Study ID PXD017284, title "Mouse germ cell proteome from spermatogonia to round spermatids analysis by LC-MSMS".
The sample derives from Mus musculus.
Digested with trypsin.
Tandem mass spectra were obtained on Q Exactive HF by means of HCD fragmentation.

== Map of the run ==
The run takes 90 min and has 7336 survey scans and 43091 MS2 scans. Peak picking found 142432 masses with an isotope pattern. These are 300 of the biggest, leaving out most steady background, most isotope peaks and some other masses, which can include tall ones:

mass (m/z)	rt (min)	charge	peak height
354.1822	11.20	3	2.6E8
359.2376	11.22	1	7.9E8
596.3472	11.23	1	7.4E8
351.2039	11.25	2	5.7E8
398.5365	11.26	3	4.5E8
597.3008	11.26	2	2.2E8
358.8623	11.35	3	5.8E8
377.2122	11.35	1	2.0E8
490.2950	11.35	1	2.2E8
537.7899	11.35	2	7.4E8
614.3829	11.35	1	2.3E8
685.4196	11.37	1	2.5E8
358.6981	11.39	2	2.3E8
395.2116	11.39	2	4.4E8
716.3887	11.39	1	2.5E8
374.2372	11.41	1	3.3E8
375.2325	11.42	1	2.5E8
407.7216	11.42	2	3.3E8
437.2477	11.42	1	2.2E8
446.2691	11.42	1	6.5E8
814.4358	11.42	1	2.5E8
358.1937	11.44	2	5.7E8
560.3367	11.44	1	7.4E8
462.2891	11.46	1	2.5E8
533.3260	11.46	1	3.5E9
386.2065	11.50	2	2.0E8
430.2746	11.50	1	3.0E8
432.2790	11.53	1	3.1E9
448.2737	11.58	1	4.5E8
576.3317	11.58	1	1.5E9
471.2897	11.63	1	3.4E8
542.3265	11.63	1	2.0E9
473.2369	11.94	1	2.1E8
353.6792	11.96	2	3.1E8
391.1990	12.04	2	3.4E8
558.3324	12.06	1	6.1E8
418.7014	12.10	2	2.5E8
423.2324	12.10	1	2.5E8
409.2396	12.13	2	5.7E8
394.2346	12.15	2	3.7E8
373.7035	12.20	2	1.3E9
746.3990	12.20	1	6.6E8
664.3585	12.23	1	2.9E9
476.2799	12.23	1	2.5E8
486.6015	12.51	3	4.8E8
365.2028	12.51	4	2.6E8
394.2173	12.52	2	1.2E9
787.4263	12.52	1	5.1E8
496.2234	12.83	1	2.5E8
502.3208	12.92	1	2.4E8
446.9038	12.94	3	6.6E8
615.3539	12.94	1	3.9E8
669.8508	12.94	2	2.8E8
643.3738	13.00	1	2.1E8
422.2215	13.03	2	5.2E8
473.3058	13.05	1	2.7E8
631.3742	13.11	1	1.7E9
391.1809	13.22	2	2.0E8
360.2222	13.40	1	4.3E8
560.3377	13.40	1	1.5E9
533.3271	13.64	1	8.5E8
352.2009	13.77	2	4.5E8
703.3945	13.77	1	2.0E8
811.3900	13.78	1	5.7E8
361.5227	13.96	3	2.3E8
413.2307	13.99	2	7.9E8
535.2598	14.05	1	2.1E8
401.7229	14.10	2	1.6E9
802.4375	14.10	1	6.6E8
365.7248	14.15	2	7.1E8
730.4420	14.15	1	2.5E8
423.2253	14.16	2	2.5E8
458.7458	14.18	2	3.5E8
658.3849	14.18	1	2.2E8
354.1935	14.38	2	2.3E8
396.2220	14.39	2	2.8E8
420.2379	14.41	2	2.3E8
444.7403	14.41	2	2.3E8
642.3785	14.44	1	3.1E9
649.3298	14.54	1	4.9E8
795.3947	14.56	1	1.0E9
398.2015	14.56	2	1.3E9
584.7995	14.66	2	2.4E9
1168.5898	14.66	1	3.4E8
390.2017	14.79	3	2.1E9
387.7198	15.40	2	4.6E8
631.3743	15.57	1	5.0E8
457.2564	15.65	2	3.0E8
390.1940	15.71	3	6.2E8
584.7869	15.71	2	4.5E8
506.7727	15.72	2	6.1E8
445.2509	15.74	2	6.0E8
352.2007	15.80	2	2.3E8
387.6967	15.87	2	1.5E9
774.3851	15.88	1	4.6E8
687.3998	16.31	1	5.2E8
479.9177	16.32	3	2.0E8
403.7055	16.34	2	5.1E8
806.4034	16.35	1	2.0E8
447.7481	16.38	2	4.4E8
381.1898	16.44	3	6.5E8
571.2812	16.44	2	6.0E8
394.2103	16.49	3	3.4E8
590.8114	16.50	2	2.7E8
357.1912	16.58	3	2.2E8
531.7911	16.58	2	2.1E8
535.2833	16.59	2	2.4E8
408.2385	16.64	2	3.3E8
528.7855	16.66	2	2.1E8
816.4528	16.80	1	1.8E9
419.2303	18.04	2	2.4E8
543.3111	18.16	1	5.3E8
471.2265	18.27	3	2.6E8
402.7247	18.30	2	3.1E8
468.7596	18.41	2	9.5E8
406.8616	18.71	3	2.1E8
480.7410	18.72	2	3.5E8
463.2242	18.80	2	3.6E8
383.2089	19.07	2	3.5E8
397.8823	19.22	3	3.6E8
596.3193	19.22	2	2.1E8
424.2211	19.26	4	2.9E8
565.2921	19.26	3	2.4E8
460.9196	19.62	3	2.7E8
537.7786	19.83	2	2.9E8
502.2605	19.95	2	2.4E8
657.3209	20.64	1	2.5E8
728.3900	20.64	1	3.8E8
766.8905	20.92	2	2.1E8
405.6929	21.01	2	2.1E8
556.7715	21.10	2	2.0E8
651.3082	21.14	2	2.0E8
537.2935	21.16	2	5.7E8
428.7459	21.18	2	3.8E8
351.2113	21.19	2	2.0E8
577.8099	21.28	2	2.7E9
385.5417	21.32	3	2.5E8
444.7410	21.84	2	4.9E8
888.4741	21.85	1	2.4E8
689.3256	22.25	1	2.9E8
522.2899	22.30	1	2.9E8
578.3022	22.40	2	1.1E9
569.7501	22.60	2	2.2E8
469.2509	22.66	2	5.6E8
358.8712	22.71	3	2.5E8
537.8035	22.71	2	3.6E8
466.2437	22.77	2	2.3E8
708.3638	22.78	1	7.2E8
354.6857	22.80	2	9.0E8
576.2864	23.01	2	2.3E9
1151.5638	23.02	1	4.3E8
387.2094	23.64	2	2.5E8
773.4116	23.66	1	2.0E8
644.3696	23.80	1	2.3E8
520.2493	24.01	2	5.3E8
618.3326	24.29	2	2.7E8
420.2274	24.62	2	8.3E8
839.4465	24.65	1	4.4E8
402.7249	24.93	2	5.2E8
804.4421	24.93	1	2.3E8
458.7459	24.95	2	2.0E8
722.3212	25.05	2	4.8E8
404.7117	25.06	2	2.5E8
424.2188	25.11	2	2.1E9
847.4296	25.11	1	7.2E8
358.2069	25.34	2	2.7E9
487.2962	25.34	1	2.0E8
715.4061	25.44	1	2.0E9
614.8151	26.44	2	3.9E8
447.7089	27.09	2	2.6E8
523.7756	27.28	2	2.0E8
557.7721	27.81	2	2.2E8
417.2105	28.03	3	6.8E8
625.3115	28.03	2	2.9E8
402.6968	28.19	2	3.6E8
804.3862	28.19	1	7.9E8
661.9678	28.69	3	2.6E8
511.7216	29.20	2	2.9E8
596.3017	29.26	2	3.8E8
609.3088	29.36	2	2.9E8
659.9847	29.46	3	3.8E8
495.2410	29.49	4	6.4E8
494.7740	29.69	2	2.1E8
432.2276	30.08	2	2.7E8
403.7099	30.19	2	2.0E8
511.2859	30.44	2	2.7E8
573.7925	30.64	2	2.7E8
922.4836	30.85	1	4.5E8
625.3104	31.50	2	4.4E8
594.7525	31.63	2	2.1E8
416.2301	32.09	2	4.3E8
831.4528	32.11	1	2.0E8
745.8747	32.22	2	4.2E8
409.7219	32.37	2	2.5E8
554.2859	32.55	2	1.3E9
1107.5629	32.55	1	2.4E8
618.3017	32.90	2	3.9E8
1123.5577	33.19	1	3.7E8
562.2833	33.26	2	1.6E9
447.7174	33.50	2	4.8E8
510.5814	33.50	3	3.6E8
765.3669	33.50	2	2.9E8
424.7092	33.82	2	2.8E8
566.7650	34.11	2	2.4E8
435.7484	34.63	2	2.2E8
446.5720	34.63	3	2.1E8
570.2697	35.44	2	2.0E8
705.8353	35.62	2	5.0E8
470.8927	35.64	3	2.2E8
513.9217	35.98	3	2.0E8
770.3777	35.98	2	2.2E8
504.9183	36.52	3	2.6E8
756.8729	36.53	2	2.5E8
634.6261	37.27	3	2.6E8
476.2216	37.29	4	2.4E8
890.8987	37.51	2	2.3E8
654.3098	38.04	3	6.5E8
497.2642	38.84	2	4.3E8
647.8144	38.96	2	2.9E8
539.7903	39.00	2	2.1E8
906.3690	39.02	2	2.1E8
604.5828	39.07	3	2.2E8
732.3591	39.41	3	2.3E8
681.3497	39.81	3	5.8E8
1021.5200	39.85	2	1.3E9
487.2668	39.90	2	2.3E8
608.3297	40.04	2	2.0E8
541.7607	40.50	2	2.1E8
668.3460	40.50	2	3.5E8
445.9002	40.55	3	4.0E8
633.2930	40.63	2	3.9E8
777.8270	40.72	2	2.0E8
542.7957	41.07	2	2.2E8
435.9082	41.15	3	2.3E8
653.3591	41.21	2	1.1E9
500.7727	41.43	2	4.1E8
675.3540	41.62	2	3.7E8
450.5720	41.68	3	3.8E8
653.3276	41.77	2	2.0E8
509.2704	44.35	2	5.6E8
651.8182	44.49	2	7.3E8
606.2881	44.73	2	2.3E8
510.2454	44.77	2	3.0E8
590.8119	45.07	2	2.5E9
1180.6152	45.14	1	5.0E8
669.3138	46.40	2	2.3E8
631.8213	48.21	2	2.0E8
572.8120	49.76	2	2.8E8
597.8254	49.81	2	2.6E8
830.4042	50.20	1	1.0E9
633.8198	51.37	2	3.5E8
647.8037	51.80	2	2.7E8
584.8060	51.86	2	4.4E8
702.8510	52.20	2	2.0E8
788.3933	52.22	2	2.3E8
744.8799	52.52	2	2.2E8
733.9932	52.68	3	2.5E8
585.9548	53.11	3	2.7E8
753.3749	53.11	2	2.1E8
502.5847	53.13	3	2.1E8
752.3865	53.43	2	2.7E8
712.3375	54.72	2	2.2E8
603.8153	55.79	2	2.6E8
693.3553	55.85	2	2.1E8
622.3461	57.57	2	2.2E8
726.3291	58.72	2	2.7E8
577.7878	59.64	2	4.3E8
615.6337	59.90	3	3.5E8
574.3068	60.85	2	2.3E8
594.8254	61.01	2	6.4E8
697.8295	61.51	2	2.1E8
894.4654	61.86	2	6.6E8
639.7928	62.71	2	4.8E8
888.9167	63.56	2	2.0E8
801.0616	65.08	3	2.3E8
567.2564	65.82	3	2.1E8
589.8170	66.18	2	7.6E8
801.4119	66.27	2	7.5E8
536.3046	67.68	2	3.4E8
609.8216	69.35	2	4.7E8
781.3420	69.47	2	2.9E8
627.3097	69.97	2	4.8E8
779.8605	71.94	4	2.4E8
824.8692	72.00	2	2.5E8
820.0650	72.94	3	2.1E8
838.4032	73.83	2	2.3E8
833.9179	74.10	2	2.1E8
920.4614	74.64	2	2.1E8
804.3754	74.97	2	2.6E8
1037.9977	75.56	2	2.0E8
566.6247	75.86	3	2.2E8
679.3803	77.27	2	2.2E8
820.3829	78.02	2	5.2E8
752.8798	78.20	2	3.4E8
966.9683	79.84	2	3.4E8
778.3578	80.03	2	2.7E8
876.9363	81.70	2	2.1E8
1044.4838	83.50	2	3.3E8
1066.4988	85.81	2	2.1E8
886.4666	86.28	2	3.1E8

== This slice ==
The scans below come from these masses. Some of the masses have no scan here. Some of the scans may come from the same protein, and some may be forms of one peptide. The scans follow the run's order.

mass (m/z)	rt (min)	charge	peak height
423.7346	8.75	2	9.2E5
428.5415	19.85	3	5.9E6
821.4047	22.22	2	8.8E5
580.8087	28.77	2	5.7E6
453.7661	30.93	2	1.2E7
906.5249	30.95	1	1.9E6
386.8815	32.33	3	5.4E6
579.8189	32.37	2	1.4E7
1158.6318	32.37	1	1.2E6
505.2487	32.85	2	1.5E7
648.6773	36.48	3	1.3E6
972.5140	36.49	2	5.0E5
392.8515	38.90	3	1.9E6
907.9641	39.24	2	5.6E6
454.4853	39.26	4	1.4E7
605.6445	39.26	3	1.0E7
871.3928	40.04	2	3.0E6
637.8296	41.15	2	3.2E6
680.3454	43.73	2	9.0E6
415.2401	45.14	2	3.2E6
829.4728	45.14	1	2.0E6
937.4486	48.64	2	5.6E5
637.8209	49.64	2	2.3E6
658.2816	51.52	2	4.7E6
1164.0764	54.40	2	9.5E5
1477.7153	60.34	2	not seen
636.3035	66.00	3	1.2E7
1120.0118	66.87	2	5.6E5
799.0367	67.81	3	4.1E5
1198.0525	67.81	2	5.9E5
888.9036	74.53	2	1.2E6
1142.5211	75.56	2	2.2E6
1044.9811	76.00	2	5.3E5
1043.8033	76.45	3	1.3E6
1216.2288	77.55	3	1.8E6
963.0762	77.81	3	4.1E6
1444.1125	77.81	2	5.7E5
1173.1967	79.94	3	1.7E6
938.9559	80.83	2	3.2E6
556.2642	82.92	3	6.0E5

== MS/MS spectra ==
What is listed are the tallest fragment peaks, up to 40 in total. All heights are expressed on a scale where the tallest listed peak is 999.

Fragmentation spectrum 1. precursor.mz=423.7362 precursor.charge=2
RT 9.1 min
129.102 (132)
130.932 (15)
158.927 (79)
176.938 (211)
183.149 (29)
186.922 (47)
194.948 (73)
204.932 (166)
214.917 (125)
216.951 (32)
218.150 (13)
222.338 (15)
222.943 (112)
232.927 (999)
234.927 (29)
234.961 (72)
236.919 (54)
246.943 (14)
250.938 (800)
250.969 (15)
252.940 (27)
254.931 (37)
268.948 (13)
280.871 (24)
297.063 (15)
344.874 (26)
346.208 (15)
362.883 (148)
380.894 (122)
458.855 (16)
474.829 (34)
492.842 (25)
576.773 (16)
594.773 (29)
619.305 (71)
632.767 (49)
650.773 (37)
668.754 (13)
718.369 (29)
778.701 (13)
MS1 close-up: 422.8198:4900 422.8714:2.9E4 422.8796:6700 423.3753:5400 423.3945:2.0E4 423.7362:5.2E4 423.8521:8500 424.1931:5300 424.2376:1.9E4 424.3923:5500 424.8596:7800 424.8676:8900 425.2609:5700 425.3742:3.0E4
Top candidate: KVSADGAAK (confidence 90%)
Source protein: Non-histone chromosomal protein HMG-14 (Hmgn1, P18608)
Marked peaks:
* 218.150 = y2
* 346.208 = y4
* 619.305 = y7
* 718.369 = y8
* 129.102 = y1-18

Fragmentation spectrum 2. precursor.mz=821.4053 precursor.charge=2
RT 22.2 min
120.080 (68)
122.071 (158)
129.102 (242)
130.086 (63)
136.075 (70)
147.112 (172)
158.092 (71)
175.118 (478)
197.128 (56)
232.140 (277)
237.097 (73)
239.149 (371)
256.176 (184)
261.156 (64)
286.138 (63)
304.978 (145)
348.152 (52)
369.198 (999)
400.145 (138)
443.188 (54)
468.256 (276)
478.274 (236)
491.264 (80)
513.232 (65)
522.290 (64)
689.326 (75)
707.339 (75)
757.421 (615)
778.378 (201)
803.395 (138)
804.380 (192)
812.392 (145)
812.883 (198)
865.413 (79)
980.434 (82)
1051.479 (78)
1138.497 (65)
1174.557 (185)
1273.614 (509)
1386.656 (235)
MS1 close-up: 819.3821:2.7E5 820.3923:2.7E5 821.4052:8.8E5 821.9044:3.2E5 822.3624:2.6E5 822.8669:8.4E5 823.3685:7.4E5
Top candidate: VRPDYTAQNLDHGR (confidence 90%)
Source protein: Small ribosomal subunit protein mS34 (Mrps34, Q9JIK9)
Marked peaks:
* 175.118 = y1
* 232.140 = y2
* 369.198 = y3
* 1174.557 = y10
* 256.176 = b2
* 468.256 = b4
* 803.395 = b7
* 1273.614 = b11
* 158.092 = y1-17
* 239.149 = b2-17
* 136.075 = imm Y

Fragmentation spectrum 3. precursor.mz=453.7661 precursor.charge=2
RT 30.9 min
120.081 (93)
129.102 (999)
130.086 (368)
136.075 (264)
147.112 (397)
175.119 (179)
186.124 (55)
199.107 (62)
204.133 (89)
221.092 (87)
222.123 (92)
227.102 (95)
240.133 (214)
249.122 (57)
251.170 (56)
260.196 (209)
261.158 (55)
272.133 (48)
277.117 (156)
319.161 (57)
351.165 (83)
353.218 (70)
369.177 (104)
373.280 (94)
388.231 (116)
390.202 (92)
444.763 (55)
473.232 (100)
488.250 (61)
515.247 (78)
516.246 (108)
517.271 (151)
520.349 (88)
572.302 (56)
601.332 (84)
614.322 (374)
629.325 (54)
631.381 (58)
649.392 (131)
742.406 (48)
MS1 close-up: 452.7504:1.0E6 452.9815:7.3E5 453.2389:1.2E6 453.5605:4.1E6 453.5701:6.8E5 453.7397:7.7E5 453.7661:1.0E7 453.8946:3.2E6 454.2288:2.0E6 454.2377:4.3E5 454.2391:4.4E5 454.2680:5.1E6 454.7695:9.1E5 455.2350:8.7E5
Top candidate: EKEFLLK (confidence 99%)
Source protein: Alpha-taxilin (Txlna, Q6PAM1)
Marked peaks:
* 147.112 = y1
* 260.196 = y2
* 373.280 = y3
* 520.349 = y4
* 649.392 = y5
* 129.102 = y1-18
* 130.086 = y1-17
* 631.381 = y5-18
* 240.133 = b2-18
* 369.177 = b3-18
* 516.246 = b4-18
* 629.325 = b5-18
* 742.406 = b6-18
* 444.763 = precursor-18(2+)
* 390.202 = internal EFL
* 120.081 = imm F
Likely also present: VDGKDVMPEVNR (3+, m/z 453.56): y1 175.119, y3 388.231, b5 515.247, y4 517.271, y5 614.322

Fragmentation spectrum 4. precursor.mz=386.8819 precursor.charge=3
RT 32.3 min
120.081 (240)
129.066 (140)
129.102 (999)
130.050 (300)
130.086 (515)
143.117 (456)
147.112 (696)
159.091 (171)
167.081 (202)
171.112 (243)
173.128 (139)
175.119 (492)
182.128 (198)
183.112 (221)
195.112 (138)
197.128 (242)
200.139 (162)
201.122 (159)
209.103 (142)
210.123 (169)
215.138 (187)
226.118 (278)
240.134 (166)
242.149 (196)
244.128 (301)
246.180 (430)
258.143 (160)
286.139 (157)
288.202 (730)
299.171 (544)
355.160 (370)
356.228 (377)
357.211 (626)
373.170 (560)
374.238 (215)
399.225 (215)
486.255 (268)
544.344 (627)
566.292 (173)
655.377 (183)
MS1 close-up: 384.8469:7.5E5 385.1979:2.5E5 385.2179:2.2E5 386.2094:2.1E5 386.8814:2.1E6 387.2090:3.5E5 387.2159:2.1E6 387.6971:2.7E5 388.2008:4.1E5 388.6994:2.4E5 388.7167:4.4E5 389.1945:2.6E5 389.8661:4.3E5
Top candidate: DKELEGLQVK (confidence 99%)
Source protein: Alpha-taxilin (Txlna, Q6PAM1)
Marked peaks:
* 147.112 = y1
* 246.180 = y2
* 374.238 = y3
* 544.344 = y5
* 244.128 = b2
* 373.170 = b3
* 486.255 = b4
* 129.102 = y1-18
* 130.086 = y1-17
* 356.228 = y3-18
* 357.211 = y3-17
* 655.377 = y6-18
* 226.118 = b2-18
* 355.160 = b3-18
* 299.171 = internal GLQ

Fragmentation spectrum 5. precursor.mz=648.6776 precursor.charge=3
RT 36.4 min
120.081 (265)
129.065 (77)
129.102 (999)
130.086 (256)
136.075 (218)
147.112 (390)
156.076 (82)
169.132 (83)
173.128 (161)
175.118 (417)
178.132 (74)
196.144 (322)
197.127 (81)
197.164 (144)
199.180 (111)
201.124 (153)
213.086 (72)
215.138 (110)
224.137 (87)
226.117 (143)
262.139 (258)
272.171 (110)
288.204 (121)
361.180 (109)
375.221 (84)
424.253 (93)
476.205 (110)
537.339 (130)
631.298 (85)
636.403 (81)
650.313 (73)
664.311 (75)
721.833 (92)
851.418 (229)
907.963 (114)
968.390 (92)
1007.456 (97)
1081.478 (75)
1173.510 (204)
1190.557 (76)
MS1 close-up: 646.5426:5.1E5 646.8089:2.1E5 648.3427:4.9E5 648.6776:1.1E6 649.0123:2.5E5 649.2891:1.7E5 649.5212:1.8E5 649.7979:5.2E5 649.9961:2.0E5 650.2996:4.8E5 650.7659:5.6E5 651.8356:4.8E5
Top candidate: KLIEQYELREEHIDK picked at isotope +1 (confidence 90%)
Source protein: Alpha-taxilin (Txlna, Q6PAM1)
Marked peaks:
* 147.112 = y1
* 262.139 = y2
* 375.221 = y3
* 851.418 = y13(2+)
* 907.963 = y14(2+)
* 129.102 = y1-18
* 130.086 = y1-17
* 169.132 = b3-18(2+)
* 136.075 = imm Y

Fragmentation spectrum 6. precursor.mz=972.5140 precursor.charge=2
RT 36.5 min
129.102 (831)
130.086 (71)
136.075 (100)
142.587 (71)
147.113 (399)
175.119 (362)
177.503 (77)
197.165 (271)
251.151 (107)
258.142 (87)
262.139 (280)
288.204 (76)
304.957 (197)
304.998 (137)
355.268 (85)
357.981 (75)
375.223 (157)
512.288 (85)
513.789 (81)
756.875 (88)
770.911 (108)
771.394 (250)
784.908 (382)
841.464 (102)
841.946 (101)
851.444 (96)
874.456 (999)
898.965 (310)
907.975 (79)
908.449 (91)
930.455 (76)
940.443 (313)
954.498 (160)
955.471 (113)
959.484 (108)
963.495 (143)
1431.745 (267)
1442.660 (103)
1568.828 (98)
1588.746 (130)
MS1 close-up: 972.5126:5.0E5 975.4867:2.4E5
Top candidate: KLIEQYELREEHIDK picked at isotope +1 (confidence 90%)
Source protein: Alpha-taxilin (Txlna, Q6PAM1)
Marked peaks:
* 147.113 = y1
* 262.139 = y2
* 375.223 = y3
* 512.288 = y4
* 1588.746 = y12
* 907.975 = y14(2+)
* 355.268 = b3
* 1431.745 = b11
* 1568.828 = b12
* 784.908 = b12(2+)
* 841.464 = b13(2+)
* 898.965 = b14(2+)
* 129.102 = y1-18
* 130.086 = y1-17
* 908.449 = y7-18
* 963.495 = precursor-17(2+)
* 136.075 = imm Y

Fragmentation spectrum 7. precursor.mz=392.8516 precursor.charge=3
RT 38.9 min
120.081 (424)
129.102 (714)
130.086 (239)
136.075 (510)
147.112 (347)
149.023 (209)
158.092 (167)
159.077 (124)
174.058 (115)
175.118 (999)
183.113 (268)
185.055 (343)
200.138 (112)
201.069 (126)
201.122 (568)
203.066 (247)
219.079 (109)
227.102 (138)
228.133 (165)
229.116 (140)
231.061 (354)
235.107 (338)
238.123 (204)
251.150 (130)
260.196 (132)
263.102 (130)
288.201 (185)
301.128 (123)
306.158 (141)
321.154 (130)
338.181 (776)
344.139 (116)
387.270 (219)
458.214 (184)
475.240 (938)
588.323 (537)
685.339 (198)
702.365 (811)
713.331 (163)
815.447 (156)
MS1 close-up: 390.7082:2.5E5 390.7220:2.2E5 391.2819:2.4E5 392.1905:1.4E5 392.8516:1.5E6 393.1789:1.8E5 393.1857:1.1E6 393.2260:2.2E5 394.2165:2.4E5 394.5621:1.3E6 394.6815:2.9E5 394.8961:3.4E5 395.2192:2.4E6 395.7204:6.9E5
Top candidate: MDDLNLHYR (confidence 99%)
Source protein: SPRY domain containing 3 (Spryd3, E9Q9B3)
Marked peaks:
* 175.118 = y1
* 338.181 = y2
* 475.240 = y3
* 238.123 = y3(2+)
* 588.323 = y4
* 702.365 = y5
* 815.447 = y6
* 158.092 = y1-17
* 321.154 = y2-17
* 458.214 = y3-17
* 685.339 = y5-17
* 219.079 = a2
* 200.138 = internal LN-28
* 201.122 = internal DL-28
* 203.066 = internal DD-28
* 228.133 = internal LN
* 229.116 = internal DL
* 231.061 = internal DD
* 251.150 = internal LH
* 301.128 = internal HY
* 136.075 = imm Y

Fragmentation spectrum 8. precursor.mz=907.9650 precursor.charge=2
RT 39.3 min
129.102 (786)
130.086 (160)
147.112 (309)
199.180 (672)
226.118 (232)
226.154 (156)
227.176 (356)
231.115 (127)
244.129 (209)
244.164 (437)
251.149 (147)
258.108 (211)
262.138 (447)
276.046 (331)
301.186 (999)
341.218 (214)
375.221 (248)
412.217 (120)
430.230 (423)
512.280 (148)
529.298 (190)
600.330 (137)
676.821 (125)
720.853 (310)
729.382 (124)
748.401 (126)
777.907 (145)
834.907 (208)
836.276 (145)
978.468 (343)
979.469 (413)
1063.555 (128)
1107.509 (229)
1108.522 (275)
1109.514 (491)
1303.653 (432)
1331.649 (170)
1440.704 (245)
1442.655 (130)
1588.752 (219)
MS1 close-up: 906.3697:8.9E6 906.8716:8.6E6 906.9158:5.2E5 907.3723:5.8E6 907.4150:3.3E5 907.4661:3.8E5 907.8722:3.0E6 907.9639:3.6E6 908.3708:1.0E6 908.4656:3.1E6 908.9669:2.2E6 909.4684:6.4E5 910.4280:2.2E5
Top candidate: LIEQYELREEHIDK (confidence 90%)
Source protein: Alpha-taxilin (Txlna, Q6PAM1)
Marked peaks:
* 147.112 = y1
* 262.138 = y2
* 375.221 = y3
* 512.280 = y4
* 1331.649 = y10
* 1588.752 = y12
* 227.176 = b2
* 1303.653 = b10
* 1440.704 = b11
* 720.853 = b11(2+)
* 834.907 = b13(2+)
* 129.102 = y1-18
* 130.086 = y1-17
* 244.129 = y2-18
* 199.180 = a2

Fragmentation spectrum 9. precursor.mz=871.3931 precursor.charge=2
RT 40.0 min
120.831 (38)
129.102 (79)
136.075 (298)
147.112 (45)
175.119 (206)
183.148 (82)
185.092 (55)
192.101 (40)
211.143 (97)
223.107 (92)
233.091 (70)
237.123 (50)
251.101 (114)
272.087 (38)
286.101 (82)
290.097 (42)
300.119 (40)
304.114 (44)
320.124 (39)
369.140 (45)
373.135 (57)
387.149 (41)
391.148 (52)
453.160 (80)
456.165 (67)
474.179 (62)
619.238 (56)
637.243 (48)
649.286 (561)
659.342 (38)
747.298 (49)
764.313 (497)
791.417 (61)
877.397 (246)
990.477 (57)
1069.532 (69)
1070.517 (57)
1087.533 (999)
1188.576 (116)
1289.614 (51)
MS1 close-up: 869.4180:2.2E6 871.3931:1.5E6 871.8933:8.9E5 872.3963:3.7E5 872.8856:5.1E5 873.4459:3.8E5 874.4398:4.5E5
Top candidate: YSSDTTPLLN[+0.9840]GSSQDR (confidence 99%)
Source protein: Golgi SNAP receptor complex member 1 (Gosr1, O88630)
Marked peaks:
* 175.119 = y1
* 649.286 = y6
* 764.313 = y7
* 877.397 = y8
* 990.477 = y9
* 1087.533 = y10
* 1188.576 = y11
* 251.101 = b2
* 453.160 = b4
* 1069.532 = y10-18
* 233.091 = b2-18
* 320.124 = b3-18
* 637.243 = b6-18
* 223.107 = a2
* 183.148 = internal PL-28
* 211.143 = internal PL
* 272.087 = internal SSD-18
* 286.101 = internal SDT-18
* 290.097 = internal SSD
* 304.114 = internal SDT
* 136.075 = imm Y

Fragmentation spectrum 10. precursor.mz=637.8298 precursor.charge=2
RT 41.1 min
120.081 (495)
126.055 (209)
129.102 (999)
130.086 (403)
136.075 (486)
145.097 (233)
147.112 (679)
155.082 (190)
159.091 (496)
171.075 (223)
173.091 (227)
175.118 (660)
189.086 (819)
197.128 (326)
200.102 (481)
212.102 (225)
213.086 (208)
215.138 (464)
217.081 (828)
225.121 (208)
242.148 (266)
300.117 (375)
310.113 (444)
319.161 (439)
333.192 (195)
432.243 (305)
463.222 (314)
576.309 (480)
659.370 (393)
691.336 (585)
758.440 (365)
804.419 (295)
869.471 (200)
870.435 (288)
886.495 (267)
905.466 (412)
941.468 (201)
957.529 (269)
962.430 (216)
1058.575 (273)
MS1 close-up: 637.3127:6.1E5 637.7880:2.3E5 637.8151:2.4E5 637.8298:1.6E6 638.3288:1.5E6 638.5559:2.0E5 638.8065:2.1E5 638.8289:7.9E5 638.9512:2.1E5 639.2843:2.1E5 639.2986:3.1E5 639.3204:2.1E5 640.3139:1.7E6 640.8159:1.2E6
Top candidate: SETAQVNLLGDK (confidence 99%)
Source protein: Peptide-N(4)-(N-acetyl-beta-glucosaminyl)asparagine amidase (Ngly1, Q9JI78)
Marked peaks:
* 147.112 = y1
* 319.161 = y3
* 432.243 = y4
* 659.370 = y6
* 758.440 = y7
* 886.495 = y8
* 957.529 = y9
* 1058.575 = y10
* 217.081 = b2
* 129.102 = y1-18
* 130.086 = y1-17
* 869.471 = y8-17
* 300.117 = b3-18
* 189.086 = a2

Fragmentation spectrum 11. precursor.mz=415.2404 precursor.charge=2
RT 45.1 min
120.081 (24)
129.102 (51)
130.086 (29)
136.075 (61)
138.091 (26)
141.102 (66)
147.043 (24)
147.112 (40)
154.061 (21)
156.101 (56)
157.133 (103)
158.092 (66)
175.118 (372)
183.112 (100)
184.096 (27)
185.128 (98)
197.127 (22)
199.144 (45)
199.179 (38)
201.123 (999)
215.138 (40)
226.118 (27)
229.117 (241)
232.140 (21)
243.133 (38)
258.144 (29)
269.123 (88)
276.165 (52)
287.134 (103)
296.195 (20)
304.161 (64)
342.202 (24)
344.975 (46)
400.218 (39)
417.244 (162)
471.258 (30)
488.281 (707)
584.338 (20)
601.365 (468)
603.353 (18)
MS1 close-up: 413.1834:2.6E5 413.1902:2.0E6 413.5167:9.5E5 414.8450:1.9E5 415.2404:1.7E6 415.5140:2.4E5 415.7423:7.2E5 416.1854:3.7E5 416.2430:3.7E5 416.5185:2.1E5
Top candidate: DLIAIER (confidence 95%)
Source protein: Peptide-N(4)-(N-acetyl-beta-glucosaminyl)asparagine amidase (Ngly1, Q9JI78) (or a close relative)
Marked peaks:
* 175.118 = y1
* 304.161 = y2
* 417.244 = y3
* 488.281 = y4
* 601.365 = y5
* 229.117 = b2
* 342.202 = b3
* 158.092 = y1-17
* 287.134 = y2-17
* 400.218 = y3-17
* 471.258 = y4-17
* 584.338 = y5-17
* 201.123 = a2
* 157.133 = internal IA-28
* 185.128 = internal IA
* 215.138 = internal IE-28
* 243.133 = internal IE

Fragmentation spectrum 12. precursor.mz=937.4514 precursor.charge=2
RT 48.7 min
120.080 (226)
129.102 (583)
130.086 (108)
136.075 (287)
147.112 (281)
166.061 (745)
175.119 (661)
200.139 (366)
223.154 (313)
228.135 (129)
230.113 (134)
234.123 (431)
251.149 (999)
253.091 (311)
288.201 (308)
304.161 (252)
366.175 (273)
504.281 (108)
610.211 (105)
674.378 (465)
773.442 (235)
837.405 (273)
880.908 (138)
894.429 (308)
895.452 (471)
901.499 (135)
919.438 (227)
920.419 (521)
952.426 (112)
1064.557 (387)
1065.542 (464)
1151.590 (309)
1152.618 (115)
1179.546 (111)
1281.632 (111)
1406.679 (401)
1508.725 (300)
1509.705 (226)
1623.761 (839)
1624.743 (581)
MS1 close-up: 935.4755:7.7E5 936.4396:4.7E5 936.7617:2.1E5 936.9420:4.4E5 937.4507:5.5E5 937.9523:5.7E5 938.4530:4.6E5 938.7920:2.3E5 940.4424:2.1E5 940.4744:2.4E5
Top candidate: IHDNNESYQVGLSELR (confidence 99%)
Source protein: RB1-inducible coiled-coil protein 1 (Rb1cc1, Q9ESK9)
Marked peaks:
* 175.119 = y1
* 288.201 = y2
* 504.281 = y4
* 674.378 = y6
* 773.442 = y7
* 901.499 = y8
* 1064.557 = y9
* 1151.590 = y10
* 1508.725 = y13
* 1623.761 = y14
* 880.908 = y15(2+)
* 251.149 = b2
* 366.175 = b3
* 223.154 = a2
* 200.139 = internal QV-28
* 228.135 = internal QV
* 253.091 = internal HD
* 136.075 = imm Y

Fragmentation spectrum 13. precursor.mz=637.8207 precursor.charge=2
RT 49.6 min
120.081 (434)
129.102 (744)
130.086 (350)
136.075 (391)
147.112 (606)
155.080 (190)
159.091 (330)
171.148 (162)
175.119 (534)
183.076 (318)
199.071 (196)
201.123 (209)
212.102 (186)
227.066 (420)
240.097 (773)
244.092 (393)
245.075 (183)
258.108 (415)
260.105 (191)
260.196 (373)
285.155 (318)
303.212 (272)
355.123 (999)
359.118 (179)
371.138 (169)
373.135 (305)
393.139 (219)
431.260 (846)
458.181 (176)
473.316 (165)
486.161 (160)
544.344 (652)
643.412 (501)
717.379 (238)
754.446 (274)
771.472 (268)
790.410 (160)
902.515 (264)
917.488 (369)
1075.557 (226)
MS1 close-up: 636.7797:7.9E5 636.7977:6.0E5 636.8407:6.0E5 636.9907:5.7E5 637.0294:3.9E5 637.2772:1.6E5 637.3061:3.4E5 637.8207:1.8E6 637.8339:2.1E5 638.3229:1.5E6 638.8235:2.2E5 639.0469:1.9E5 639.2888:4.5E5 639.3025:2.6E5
Top candidate: EDQMQVIGNLK (confidence 99%)
Source protein: Talin-2 (Tln2, Q71LX4)
Marked peaks:
* 147.112 = y1
* 260.196 = y2
* 431.260 = y4
* 544.344 = y5
* 643.412 = y6
* 771.472 = y7
* 902.515 = y8
* 245.075 = b2
* 373.135 = b3
* 129.102 = y1-18
* 130.086 = y1-17
* 754.446 = y7-17
* 227.066 = b2-18
* 355.123 = b3-18
* 486.161 = b4-18
* 244.092 = internal DQ
* 260.105 = internal QM
* 285.155 = internal IGN

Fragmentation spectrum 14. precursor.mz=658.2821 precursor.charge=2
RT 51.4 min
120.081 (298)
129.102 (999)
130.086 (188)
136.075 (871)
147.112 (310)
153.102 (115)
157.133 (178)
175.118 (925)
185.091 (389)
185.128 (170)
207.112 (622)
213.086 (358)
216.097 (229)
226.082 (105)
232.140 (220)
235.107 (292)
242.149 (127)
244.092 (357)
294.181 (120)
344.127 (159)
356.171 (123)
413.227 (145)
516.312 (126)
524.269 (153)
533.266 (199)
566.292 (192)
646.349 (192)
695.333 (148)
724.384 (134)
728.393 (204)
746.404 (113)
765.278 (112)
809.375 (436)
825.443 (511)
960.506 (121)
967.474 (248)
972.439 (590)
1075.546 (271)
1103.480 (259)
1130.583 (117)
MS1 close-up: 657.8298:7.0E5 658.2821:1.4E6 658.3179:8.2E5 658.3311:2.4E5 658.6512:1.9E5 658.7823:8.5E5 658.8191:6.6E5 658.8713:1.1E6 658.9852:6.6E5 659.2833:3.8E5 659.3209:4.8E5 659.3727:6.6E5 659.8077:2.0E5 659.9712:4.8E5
Top candidate: DPMYNEYLDR (confidence 99%)
Source protein: Golgi to ER traffic protein 4 homolog (Get4, Q9D1H7)
Marked peaks:
* 175.118 = y1
* 566.292 = y4
* 695.333 = y5
* 809.375 = y6
* 972.439 = y7
* 1103.480 = y8
* 213.086 = b2
* 344.127 = b3
* 185.091 = a2
* 136.075 = imm Y

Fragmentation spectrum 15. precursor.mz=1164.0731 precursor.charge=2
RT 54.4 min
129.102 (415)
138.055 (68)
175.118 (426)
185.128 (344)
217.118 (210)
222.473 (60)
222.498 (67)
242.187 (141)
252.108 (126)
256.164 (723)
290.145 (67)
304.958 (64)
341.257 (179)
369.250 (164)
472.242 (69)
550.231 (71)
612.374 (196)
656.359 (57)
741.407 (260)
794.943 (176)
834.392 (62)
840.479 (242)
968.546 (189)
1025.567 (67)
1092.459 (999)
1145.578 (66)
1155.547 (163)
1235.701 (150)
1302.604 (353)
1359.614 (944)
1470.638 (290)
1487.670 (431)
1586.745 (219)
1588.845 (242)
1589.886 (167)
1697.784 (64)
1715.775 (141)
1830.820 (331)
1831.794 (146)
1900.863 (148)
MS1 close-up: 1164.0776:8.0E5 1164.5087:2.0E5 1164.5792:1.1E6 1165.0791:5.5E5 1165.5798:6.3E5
Top candidate: LAALKDEVQGPIPSTQEMEDR (confidence 99%)
Source protein: Abscission/NoCut checkpoint regulator (Zfyve19, Q9DAZ9)
Marked peaks:
* 175.118 = y1
* 290.145 = y2
* 550.231 = y4
* 1092.459 = y9
* 1302.604 = y11
* 1359.614 = y12
* 1487.670 = y13
* 1586.745 = y14
* 1715.775 = y15
* 1830.820 = y16
* 185.128 = b2
* 256.164 = b3
* 369.250 = b4
* 612.374 = b6
* 741.407 = b7
* 840.479 = b8
* 968.546 = b9
* 1025.567 = b10
* 1235.701 = b12
* 1470.638 = y13-17
* 1697.784 = y15-18
* 341.257 = a4
* 1155.547 = precursor-17(2+)
* 242.187 = internal LK
* 472.242 = internal KDEV

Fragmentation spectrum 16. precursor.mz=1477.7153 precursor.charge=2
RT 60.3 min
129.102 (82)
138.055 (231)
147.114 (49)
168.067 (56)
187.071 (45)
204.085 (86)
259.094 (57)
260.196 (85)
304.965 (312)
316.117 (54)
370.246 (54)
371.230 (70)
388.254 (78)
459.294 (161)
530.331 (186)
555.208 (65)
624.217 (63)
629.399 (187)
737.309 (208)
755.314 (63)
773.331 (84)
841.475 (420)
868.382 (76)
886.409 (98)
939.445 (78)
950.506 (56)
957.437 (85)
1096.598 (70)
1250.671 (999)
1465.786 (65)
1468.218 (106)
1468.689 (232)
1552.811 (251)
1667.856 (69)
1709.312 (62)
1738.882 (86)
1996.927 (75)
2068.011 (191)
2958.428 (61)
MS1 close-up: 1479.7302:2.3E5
Top candidate: EGEEQSLLAEEADSSKPGPSAPDVAAQLK picked at isotope +1 (confidence 99%)
Source protein: E3 ubiquitin-protein ligase UBR5 (Ubr5, Q80TP3)
Marked peaks:
* 147.114 = y1
* 260.196 = y2
* 388.254 = y3
* 459.294 = y4
* 530.331 = y5
* 629.399 = y6
* 841.475 = y8
* 1096.598 = y11
* 1250.671 = y13
* 1465.786 = y15
* 1552.811 = y16
* 1667.856 = y17
* 1738.882 = y18
* 2068.011 = y21
* 187.071 = b2
* 316.117 = b3
* 773.331 = b7
* 886.409 = b8
* 957.437 = b9
* 129.102 = y1-18
* 370.246 = y3-18
* 371.230 = y3-17
* 555.208 = b5-18
* 755.314 = b7-18
* 939.445 = b9-18
* 1468.218 = precursor-18(2+)
* 1468.689 = precursor-17(2+)
* 259.094 = internal EE

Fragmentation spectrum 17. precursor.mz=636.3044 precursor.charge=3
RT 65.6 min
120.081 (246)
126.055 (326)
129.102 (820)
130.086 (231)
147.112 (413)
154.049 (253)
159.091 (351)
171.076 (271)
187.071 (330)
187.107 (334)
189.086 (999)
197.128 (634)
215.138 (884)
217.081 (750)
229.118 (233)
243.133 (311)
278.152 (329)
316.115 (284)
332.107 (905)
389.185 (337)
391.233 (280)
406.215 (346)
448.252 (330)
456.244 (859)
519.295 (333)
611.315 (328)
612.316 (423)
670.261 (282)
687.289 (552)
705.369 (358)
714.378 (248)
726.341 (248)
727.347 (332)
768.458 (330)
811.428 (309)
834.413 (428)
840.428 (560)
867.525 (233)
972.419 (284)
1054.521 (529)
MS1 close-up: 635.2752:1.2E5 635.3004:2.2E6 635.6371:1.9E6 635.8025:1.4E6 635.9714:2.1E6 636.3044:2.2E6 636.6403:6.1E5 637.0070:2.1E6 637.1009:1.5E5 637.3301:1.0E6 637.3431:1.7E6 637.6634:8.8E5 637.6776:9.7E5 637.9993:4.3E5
Top candidate: KEGEENIDGVEWLQMK picked at isotope +2 (confidence 99%)
Source protein: General transcription factor 3C polypeptide 6 (Gtf3c6, Q9D8P7)
Marked peaks:
* 147.112 = y1
* 278.152 = y2
* 406.215 = y3
* 519.295 = y4
* 705.369 = y5
* 834.413 = y6
* 687.289 = b6
* 972.419 = b9
* 129.102 = y1-18
* 130.086 = y1-17
* 389.185 = y3-17
* 670.261 = b6-17
* 159.091 = imm W

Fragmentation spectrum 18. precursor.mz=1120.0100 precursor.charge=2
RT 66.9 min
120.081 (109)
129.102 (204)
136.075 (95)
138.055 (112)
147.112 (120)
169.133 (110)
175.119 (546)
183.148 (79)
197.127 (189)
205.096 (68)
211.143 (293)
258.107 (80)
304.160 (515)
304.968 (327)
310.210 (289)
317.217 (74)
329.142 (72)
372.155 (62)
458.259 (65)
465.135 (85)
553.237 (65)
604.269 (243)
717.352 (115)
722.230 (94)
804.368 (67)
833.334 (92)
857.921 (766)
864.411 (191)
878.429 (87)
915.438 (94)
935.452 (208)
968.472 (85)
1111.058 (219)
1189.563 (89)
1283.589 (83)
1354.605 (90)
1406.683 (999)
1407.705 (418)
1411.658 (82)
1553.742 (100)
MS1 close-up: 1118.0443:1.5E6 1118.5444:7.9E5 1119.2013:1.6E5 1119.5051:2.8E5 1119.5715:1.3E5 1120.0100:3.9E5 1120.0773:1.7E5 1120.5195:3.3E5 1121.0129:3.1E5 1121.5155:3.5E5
Top candidate: AEQENNFPTSSVAFLGQDER (confidence 90%)
Source protein: E3 ubiquitin-protein ligase UBR5 (Ubr5, Q80TP3)
Marked peaks:
* 175.119 = y1
* 304.160 = y2
* 604.269 = y5
* 717.352 = y6
* 864.411 = y7
* 935.452 = y8
* 1406.683 = y13
* 1553.742 = y14
* 329.142 = b3
* 833.334 = b7
* 258.107 = internal EQ
* 120.081 = imm F

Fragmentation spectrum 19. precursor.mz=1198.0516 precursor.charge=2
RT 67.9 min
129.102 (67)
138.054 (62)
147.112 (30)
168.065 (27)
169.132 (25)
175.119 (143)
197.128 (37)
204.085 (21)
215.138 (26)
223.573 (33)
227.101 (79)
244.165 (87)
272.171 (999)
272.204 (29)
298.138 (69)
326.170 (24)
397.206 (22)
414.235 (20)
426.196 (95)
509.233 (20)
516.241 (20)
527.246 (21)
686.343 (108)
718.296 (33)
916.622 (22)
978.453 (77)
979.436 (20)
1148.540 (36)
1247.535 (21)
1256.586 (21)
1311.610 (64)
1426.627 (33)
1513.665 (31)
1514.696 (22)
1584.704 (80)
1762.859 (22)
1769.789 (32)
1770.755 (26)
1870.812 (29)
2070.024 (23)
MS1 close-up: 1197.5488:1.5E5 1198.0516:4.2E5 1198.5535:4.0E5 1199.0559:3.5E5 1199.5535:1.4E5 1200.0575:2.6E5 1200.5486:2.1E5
Top candidate: VPEAQTGQASDYGLFLSDEDPR (confidence 99%)
Source protein: Talin-2 (Tln2, Q71LX4)
Marked peaks:
* 175.119 = y1
* 272.171 = y2
* 516.241 = y4
* 718.296 = y6
* 978.453 = y8
* 1148.540 = y10
* 1311.610 = y11
* 1426.627 = y12
* 1513.665 = y13
* 1584.704 = y14
* 1769.789 = y16
* 1870.812 = y17
* 197.128 = b2
* 326.170 = b3
* 397.206 = b4
* 1247.535 = b12
* 169.132 = a2
* 227.101 = internal PE
* 298.138 = internal PEA
* 426.196 = internal PEAQ
* 527.246 = internal PEAQT

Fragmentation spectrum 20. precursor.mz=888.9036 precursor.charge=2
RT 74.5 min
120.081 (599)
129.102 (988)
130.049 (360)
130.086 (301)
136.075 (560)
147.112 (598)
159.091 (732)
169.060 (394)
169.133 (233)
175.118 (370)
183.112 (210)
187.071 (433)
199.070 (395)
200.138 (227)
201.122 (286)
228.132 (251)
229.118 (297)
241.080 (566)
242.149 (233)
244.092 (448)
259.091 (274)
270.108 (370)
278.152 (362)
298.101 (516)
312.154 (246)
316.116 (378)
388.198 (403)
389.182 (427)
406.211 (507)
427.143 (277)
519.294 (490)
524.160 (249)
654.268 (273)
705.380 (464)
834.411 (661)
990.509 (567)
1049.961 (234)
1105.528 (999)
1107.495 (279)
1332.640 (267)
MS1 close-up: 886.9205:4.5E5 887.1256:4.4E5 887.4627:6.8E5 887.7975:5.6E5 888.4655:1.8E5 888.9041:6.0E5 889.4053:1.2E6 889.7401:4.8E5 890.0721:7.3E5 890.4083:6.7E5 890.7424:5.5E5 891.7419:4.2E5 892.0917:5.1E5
Top candidate: EGEENIDGVEWLQMK (confidence 99%)
Source protein: General transcription factor 3C polypeptide 6 (Gtf3c6, Q9D8P7)
Marked peaks:
* 147.112 = y1
* 278.152 = y2
* 406.211 = y3
* 519.294 = y4
* 705.380 = y5
* 834.411 = y6
* 990.509 = y8
* 1105.528 = y9
* 1332.640 = y11
* 187.071 = b2
* 316.116 = b3
* 129.102 = y1-18
* 130.086 = y1-17
* 388.198 = y3-18
* 389.182 = y3-17
* 169.060 = b2-18
* 298.101 = b3-18
* 427.143 = b4-18
* 654.268 = b6-18
* 200.138 = internal NI-28
* 201.122 = internal ID-28
* 228.132 = internal NI
* 229.118 = internal ID
* 241.080 = internal EE-18
* 242.149 = internal LQ
* 244.092 = internal EN
* 259.091 = internal EE
* 159.091 = imm W

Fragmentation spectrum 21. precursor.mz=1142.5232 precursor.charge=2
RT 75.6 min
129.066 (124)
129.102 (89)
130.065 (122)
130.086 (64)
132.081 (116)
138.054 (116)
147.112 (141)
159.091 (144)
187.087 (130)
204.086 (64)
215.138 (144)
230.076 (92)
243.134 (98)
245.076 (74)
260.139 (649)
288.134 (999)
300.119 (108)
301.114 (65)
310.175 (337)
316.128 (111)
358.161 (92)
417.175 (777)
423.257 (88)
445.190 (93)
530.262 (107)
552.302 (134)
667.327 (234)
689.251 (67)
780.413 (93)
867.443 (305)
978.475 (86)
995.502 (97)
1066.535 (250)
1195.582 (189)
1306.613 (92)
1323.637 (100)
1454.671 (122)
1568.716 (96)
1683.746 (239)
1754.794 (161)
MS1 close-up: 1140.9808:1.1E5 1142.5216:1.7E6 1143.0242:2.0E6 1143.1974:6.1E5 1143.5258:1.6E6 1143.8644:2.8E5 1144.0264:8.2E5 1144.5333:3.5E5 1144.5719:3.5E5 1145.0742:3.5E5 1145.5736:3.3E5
Top candidate: TWELAN[+0.9840]NMQEAQSIDEIYK (confidence 95%) or TWELANN[+0.9840]MQEAQSIDEIYK (confidence 5%)
The fragments leave the site open.
Source protein: COP9 signalosome complex subunit 5 (Cops5, O35864)
Marked peaks (first sequence):
* 147.112 = y1
* 310.175 = y2
* 423.257 = y3
* 552.302 = y4
* 667.327 = y5
* 780.413 = y6
* 867.443 = y7
* 995.502 = y8
* 1066.535 = y9
* 1195.582 = y10
* 1323.637 = y11
* 1454.671 = y12
* 1568.716 = y13
* 1683.746 = y14
* 1754.794 = y15
* 288.134 = b2
* 417.175 = b3
* 530.262 = b4
* 129.102 = y1-18
* 130.086 = y1-17
* 978.475 = y8-17
* 1306.613 = y11-17
* 260.139 = a2
* 215.138 = internal EL-28
* 230.076 = internal N[+0.9840]N
* 243.134 = internal EL
* 245.076 = internal DE
* 301.114 = internal AN[+0.9840]N
* 316.128 = internal WE
* 358.161 = internal IDE
* 445.190 = internal SIDE
* 159.091 = imm W

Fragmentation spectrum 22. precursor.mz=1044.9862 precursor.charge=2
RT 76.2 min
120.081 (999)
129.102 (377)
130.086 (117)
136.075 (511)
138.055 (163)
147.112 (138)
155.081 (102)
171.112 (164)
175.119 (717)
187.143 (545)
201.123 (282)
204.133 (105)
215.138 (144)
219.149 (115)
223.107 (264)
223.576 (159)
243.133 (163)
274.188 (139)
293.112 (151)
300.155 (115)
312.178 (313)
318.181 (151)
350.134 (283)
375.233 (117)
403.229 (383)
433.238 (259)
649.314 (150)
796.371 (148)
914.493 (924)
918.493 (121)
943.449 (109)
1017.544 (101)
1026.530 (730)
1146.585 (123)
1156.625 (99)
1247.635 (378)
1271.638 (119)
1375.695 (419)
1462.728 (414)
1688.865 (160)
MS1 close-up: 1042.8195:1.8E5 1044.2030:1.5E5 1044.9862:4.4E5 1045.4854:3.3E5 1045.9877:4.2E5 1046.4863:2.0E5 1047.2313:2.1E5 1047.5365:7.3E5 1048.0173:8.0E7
Top candidate: SYNDFSGATEVTLEAELSR (confidence 90%)
Source protein: Peptide-N(4)-(N-acetyl-beta-glucosaminyl)asparagine amidase (Ngly1, Q9JI78)
Marked peaks:
* 175.119 = y1
* 375.233 = y3
* 918.493 = y8
* 1017.544 = y9
* 1146.585 = y10
* 1247.635 = y11
* 1375.695 = y13
* 1462.728 = y14
* 223.107 = a2
* 350.134 = internal DFS
* 120.081 = imm F
* 136.075 = imm Y

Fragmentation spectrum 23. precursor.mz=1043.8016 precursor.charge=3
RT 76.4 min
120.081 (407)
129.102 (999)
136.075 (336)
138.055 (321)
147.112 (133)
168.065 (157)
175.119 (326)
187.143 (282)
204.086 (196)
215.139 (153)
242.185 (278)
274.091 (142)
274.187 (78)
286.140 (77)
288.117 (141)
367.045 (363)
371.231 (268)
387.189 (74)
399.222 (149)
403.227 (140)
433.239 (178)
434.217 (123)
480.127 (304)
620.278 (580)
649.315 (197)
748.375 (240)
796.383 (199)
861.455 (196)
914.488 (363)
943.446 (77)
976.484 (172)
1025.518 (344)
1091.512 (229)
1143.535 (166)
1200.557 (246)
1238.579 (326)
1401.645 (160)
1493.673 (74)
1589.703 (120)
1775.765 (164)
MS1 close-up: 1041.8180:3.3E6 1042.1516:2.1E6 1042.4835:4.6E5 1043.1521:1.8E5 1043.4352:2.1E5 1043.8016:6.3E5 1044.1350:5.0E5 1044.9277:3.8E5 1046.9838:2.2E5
Top candidate: LKELFDAEYDEGESTYFDDLKGEMQR picked at isotope +1 (confidence 99%)
Source protein: BMS1 homolog, ribosome assembly protein (Yeast) (Bms1, Q6PGF5)
Marked peaks:
* 175.119 = y1
* 434.217 = y3
* 620.278 = y5
* 748.375 = y6
* 861.455 = y7
* 976.484 = y8
* 1091.512 = y9
* 1238.579 = y10
* 1401.645 = y11
* 1589.703 = y13
* 1775.765 = y15
* 242.185 = b2
* 371.231 = b3
* 120.081 = imm F
* 136.075 = imm Y

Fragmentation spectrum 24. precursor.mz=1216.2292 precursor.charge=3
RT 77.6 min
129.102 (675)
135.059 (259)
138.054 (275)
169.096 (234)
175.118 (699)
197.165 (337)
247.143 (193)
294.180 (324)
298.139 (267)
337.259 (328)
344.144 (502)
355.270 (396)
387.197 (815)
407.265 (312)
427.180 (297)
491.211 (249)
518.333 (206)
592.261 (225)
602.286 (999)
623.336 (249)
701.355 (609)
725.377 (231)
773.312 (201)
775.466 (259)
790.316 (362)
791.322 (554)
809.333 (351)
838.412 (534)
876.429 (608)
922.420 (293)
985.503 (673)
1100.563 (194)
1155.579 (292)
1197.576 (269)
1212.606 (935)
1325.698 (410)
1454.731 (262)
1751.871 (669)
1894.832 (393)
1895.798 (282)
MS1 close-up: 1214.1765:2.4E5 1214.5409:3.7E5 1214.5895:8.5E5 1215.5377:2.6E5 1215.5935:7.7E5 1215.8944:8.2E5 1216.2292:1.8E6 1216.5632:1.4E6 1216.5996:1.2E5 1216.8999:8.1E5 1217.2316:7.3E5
Top candidate: KLIYGTVTEDNEDEDGDPAEELGGLFHVSQPDR picked at isotope +1 (confidence 85%)
Source protein: BMS1 homolog, ribosome assembly protein (Yeast) (Bms1, Q6PGF5)
Marked peaks:
* 175.118 = y1
* 387.197 = y3
* 602.286 = y5
* 701.355 = y6
* 838.412 = y7
* 1155.579 = y10
* 1212.606 = y11
* 1325.698 = y12
* 1454.731 = y13
* 1751.871 = y16
* 876.429 = y16(2+)
* 355.270 = b3
* 518.333 = b4
* 775.466 = b7
* 1894.832 = b17
* 337.259 = b3-18
* 169.096 = internal PA
* 298.139 = internal PAE
* 427.180 = internal PAEE

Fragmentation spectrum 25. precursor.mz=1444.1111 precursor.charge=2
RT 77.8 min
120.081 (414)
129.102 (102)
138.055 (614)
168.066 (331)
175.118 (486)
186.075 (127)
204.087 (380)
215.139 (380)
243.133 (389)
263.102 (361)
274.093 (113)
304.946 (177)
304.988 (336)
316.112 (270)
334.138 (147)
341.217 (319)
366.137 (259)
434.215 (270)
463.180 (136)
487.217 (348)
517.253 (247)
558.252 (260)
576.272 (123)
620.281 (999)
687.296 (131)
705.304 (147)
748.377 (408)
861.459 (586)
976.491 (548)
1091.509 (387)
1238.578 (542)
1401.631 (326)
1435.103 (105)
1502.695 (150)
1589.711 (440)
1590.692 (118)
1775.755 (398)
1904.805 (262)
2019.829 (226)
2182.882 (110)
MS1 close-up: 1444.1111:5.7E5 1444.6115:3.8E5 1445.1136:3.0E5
Top candidate: ELFDAEYDEGESTYFDDLKGEMQR (confidence 99%)
Source protein: BMS1 homolog, ribosome assembly protein (Yeast) (Bms1, Q6PGF5)
Marked peaks:
* 175.118 = y1
* 434.215 = y3
* 620.281 = y5
* 748.377 = y6
* 861.459 = y7
* 976.491 = y8
* 1091.509 = y9
* 1238.578 = y10
* 1401.631 = y11
* 1502.695 = y12
* 1589.711 = y13
* 1904.805 = y16
* 2019.829 = y17
* 2182.882 = y18
* 243.133 = b2
* 576.272 = b5
* 705.304 = b6
* 487.217 = b4-18
* 558.252 = b5-18
* 687.296 = b6-18
* 215.139 = a2
* 1435.103 = precursor-18(2+)
* 263.102 = internal FD
* 316.112 = internal DAE
* 334.138 = internal FDA
* 463.180 = internal FDAE
* 120.081 = imm F

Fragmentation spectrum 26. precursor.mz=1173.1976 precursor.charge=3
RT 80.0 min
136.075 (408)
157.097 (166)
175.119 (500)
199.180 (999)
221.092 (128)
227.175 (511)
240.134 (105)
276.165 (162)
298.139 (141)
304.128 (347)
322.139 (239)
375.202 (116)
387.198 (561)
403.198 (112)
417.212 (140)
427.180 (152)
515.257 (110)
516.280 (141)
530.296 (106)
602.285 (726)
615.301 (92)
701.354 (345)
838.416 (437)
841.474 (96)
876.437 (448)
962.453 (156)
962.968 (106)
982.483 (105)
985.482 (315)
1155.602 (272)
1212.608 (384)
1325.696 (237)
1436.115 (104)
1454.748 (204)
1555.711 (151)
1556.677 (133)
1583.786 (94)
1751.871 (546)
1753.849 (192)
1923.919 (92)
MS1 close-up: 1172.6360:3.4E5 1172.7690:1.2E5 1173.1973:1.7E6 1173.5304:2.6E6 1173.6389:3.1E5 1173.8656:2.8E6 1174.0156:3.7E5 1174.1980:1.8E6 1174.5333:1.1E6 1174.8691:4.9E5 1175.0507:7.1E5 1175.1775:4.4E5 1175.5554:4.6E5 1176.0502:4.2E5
Top candidate: LIYGTVTEDNEDEDGDPAEELGGLFHVSQPDR (confidence 99%)
Source protein: BMS1 homolog, ribosome assembly protein (Yeast) (Bms1, Q6PGF5)
Marked peaks:
* 175.119 = y1
* 387.198 = y3
* 515.257 = y4
* 602.285 = y5
* 701.354 = y6
* 838.416 = y7
* 985.482 = y8
* 1155.602 = y10
* 1212.608 = y11
* 1325.696 = y12
* 1454.748 = y13
* 1583.786 = y14
* 1751.871 = y16
* 876.437 = y16(2+)
* 1923.919 = y18
* 962.453 = y18(2+)
* 1436.115 = y26(2+)
* 227.175 = b2
* 530.296 = b5-18
* 199.180 = a2
* 221.092 = internal YG
* 298.139 = internal PAE
* 304.128 = internal YGT-18
* 322.139 = internal YGT
* 375.202 = internal GGLF
* 427.180 = internal PAEE
* 136.075 = imm Y

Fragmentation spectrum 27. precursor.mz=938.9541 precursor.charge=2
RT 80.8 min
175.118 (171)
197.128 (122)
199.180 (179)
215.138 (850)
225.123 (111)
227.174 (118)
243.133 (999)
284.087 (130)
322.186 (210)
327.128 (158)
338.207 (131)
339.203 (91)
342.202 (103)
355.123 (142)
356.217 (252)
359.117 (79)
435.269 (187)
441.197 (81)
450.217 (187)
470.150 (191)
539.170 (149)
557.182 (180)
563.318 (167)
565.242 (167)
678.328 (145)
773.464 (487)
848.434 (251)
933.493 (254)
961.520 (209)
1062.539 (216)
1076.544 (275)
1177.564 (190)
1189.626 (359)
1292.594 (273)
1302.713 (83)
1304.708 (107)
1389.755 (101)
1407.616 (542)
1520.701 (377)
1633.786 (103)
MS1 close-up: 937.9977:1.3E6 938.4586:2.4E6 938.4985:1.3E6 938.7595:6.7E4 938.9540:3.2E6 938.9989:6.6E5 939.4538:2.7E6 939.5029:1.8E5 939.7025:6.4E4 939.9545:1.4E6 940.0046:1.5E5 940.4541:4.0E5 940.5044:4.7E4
Top candidate: EN[+0.9840]GADSILDLGLLDSSEK (confidence 95%)
Source protein: E3 ubiquitin-protein ligase UBR5 (Ubr5, Q80TP3)
Marked peaks:
* 450.217 = y4
* 565.242 = y5
* 678.328 = y6
* 848.434 = y8
* 961.520 = y9
* 1076.544 = y10
* 1189.626 = y11
* 1302.713 = y12
* 1389.755 = y13
* 284.087 = b3-18
* 355.123 = b4-18
* 470.150 = b5-18
* 557.182 = b6-18
* 342.202 = internal ILD
* 359.117 = internal N[+0.9840]GAD
Likely also present: EIILDDDEC[+57.0215]PLQIFR (2+, m/z 938.46): y1 175.118, b2 243.133, y2 322.186, b3 356.217, y3 435.269, y6 773.464, y7 933.493, y8 1062.539, y9 1177.564, y10 1292.594, y11 1407.616, y12 1520.701, y13 1633.786

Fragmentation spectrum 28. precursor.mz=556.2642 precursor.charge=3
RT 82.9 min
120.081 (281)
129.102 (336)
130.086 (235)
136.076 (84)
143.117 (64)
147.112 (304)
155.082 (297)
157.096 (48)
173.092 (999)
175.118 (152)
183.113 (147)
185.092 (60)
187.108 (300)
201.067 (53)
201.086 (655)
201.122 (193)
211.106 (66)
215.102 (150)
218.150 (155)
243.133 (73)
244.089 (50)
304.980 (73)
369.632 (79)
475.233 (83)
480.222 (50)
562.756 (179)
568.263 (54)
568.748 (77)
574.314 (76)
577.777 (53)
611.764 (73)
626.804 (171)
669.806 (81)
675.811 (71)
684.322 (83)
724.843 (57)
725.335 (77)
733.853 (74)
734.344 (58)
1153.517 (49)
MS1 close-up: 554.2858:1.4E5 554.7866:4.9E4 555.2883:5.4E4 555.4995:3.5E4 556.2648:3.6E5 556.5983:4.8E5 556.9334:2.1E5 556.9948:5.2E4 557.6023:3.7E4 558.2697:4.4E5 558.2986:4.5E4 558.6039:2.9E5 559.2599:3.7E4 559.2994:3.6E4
Top candidate: AEVDVADELLENLAK, carrying a calcium ion in place of two protons (+37.947 Da) at an undetermined site (confidence 40%)
Source protein: Golgi to ER traffic protein 4 homolog (Get4, Q9D1H7), if the peptide is right
Marked peaks:
* 147.112 = y1
* 218.150 = y2
* 574.314 = y5
* 626.804 = y11(2+)
* 684.322 = y12(2+)
* 733.853 = y13(2+)
* 201.086 = b2
* 129.102 = y1-18
* 130.086 = y1-17
* 201.122 = y2-17
* 568.263 = y10-18(2+)
* 675.811 = y12-17(2+)
* 724.843 = y13-18(2+)
* 725.335 = y13-17(2+)
* 173.092 = a2
* 187.108 = internal VD-28
* 215.102 = internal VD
* 243.133 = internal EL
* 244.089 = internal EN

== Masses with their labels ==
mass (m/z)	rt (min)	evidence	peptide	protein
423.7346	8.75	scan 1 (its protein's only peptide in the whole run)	KVSADGAAK	Hmgn1 (rests on one peptide)
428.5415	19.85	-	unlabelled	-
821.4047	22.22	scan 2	VRPDYTAQNLDHGR	Mrps34
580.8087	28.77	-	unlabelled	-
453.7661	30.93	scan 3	EKEFLLK	Txlna
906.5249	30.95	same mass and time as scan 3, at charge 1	EKEFLLK	Txlna
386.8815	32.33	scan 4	DKELEGLQVK	Txlna
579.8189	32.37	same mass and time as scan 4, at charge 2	DKELEGLQVK	Txlna
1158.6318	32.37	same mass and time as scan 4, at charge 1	DKELEGLQVK	Txlna
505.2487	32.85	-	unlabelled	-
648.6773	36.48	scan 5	KLIEQYELREEHIDK picked at isotope +1	Txlna
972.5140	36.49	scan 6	KLIEQYELREEHIDK picked at isotope +1	Txlna
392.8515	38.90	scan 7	MDDLNLHYR	Spryd3
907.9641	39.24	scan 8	LIEQYELREEHIDK	Txlna
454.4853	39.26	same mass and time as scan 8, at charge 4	LIEQYELREEHIDK	Txlna
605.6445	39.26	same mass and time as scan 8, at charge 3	LIEQYELREEHIDK	Txlna
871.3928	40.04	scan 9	YSSDTTPLLN[+0.9840]GSSQDR	Gosr1
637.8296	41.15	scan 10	SETAQVNLLGDK	Ngly1
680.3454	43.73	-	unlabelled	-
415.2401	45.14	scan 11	DLIAIER	Ngly1 (or a close relative)
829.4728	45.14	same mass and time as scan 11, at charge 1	DLIAIER	Ngly1 (or a close relative)
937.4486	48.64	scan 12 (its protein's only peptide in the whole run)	IHDNNESYQVGLSELR	Rb1cc1 (rests on one peptide)
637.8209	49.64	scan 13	EDQMQVIGNLK	Tln2
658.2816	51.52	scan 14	DPMYNEYLDR	Get4
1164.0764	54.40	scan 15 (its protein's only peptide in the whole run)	LAALKDEVQGPIPSTQEMEDR	Zfyve19 (rests on one peptide)
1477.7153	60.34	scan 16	EGEEQSLLAEEADSSKPGPSAPDVAAQLK picked at isotope +1	Ubr5
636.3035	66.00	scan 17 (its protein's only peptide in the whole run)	KEGEENIDGVEWLQMK picked at isotope +2	Gtf3c6 (rests on one peptide)
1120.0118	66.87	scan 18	AEQENNFPTSSVAFLGQDER	Ubr5
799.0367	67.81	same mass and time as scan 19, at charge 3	VPEAQTGQASDYGLFLSDEDPR	Tln2
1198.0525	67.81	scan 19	VPEAQTGQASDYGLFLSDEDPR	Tln2
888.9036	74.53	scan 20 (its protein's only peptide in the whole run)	EGEENIDGVEWLQMK	Gtf3c6 (rests on one peptide)
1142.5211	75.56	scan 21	TWELAN[+0.9840]NMQEAQSIDEIYK (site uncertain)	Cops5
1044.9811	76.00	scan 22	SYNDFSGATEVTLEAELSR	Ngly1
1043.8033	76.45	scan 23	LKELFDAEYDEGESTYFDDLKGEMQR picked at isotope +1	Bms1
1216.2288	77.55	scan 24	KLIYGTVTEDNEDEDGDPAEELGGLFHVSQPDR picked at isotope +1	Bms1
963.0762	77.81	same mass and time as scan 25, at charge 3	ELFDAEYDEGESTYFDDLKGEMQR	Bms1
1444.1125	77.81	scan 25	ELFDAEYDEGESTYFDDLKGEMQR	Bms1
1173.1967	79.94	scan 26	LIYGTVTEDNEDEDGDPAEELGGLFHVSQPDR	Bms1
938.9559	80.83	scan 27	EN[+0.9840]GADSILDLGLLDSSEK	Ubr5
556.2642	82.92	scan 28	AEVDVADELLENLAK + a calcium ion in place of two protons (+37.947 Da) (site open) (only a guess)	Get4, if the peptide is right

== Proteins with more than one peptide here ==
- Scans 3, 4, 5, 6 and 8: 4 peptides of Alpha-taxilin (Txlna, Q6PAM1). These scans cover residues 311-325, 358-364 and 454-463 of its 554 residues.
- Scans 10, 11 and 22: 3 peptides of Peptide-N(4)-(N-acetyl-beta-glucosaminyl)asparagine amidase (Ngly1, Q9JI78). These scans cover residues 103-109, 584-595 and 599-617 of its 651 residues. 1 of the peptides could also come from a close relative.
- Scans 13 and 19: 2 peptides of Talin-2 (Tln2, Q71LX4). These scans cover residues 38-59 and 1299-1309 of its 2375 residues.
- Scans 16, 18 and 27: 3 peptides of E3 ubiquitin-protein ligase UBR5 (Ubr5, Q80TP3). These scans cover residues 772-791, 2115-2143 and 2449-2466 of its 2792 residues.
- Scans 17 and 20: 2 peptides of General transcription factor 3C polypeptide 6 (Gtf3c6, Q9D8P7). These scans cover residues 122-137 of its 227 residues.
- Scans 23, 24, 25 and 26: 4 peptides of BMS1 homolog, ribosome assembly protein (Yeast) (Bms1, Q6PGF5). These scans cover residues 694-726 and 836-861 of its 1284 residues.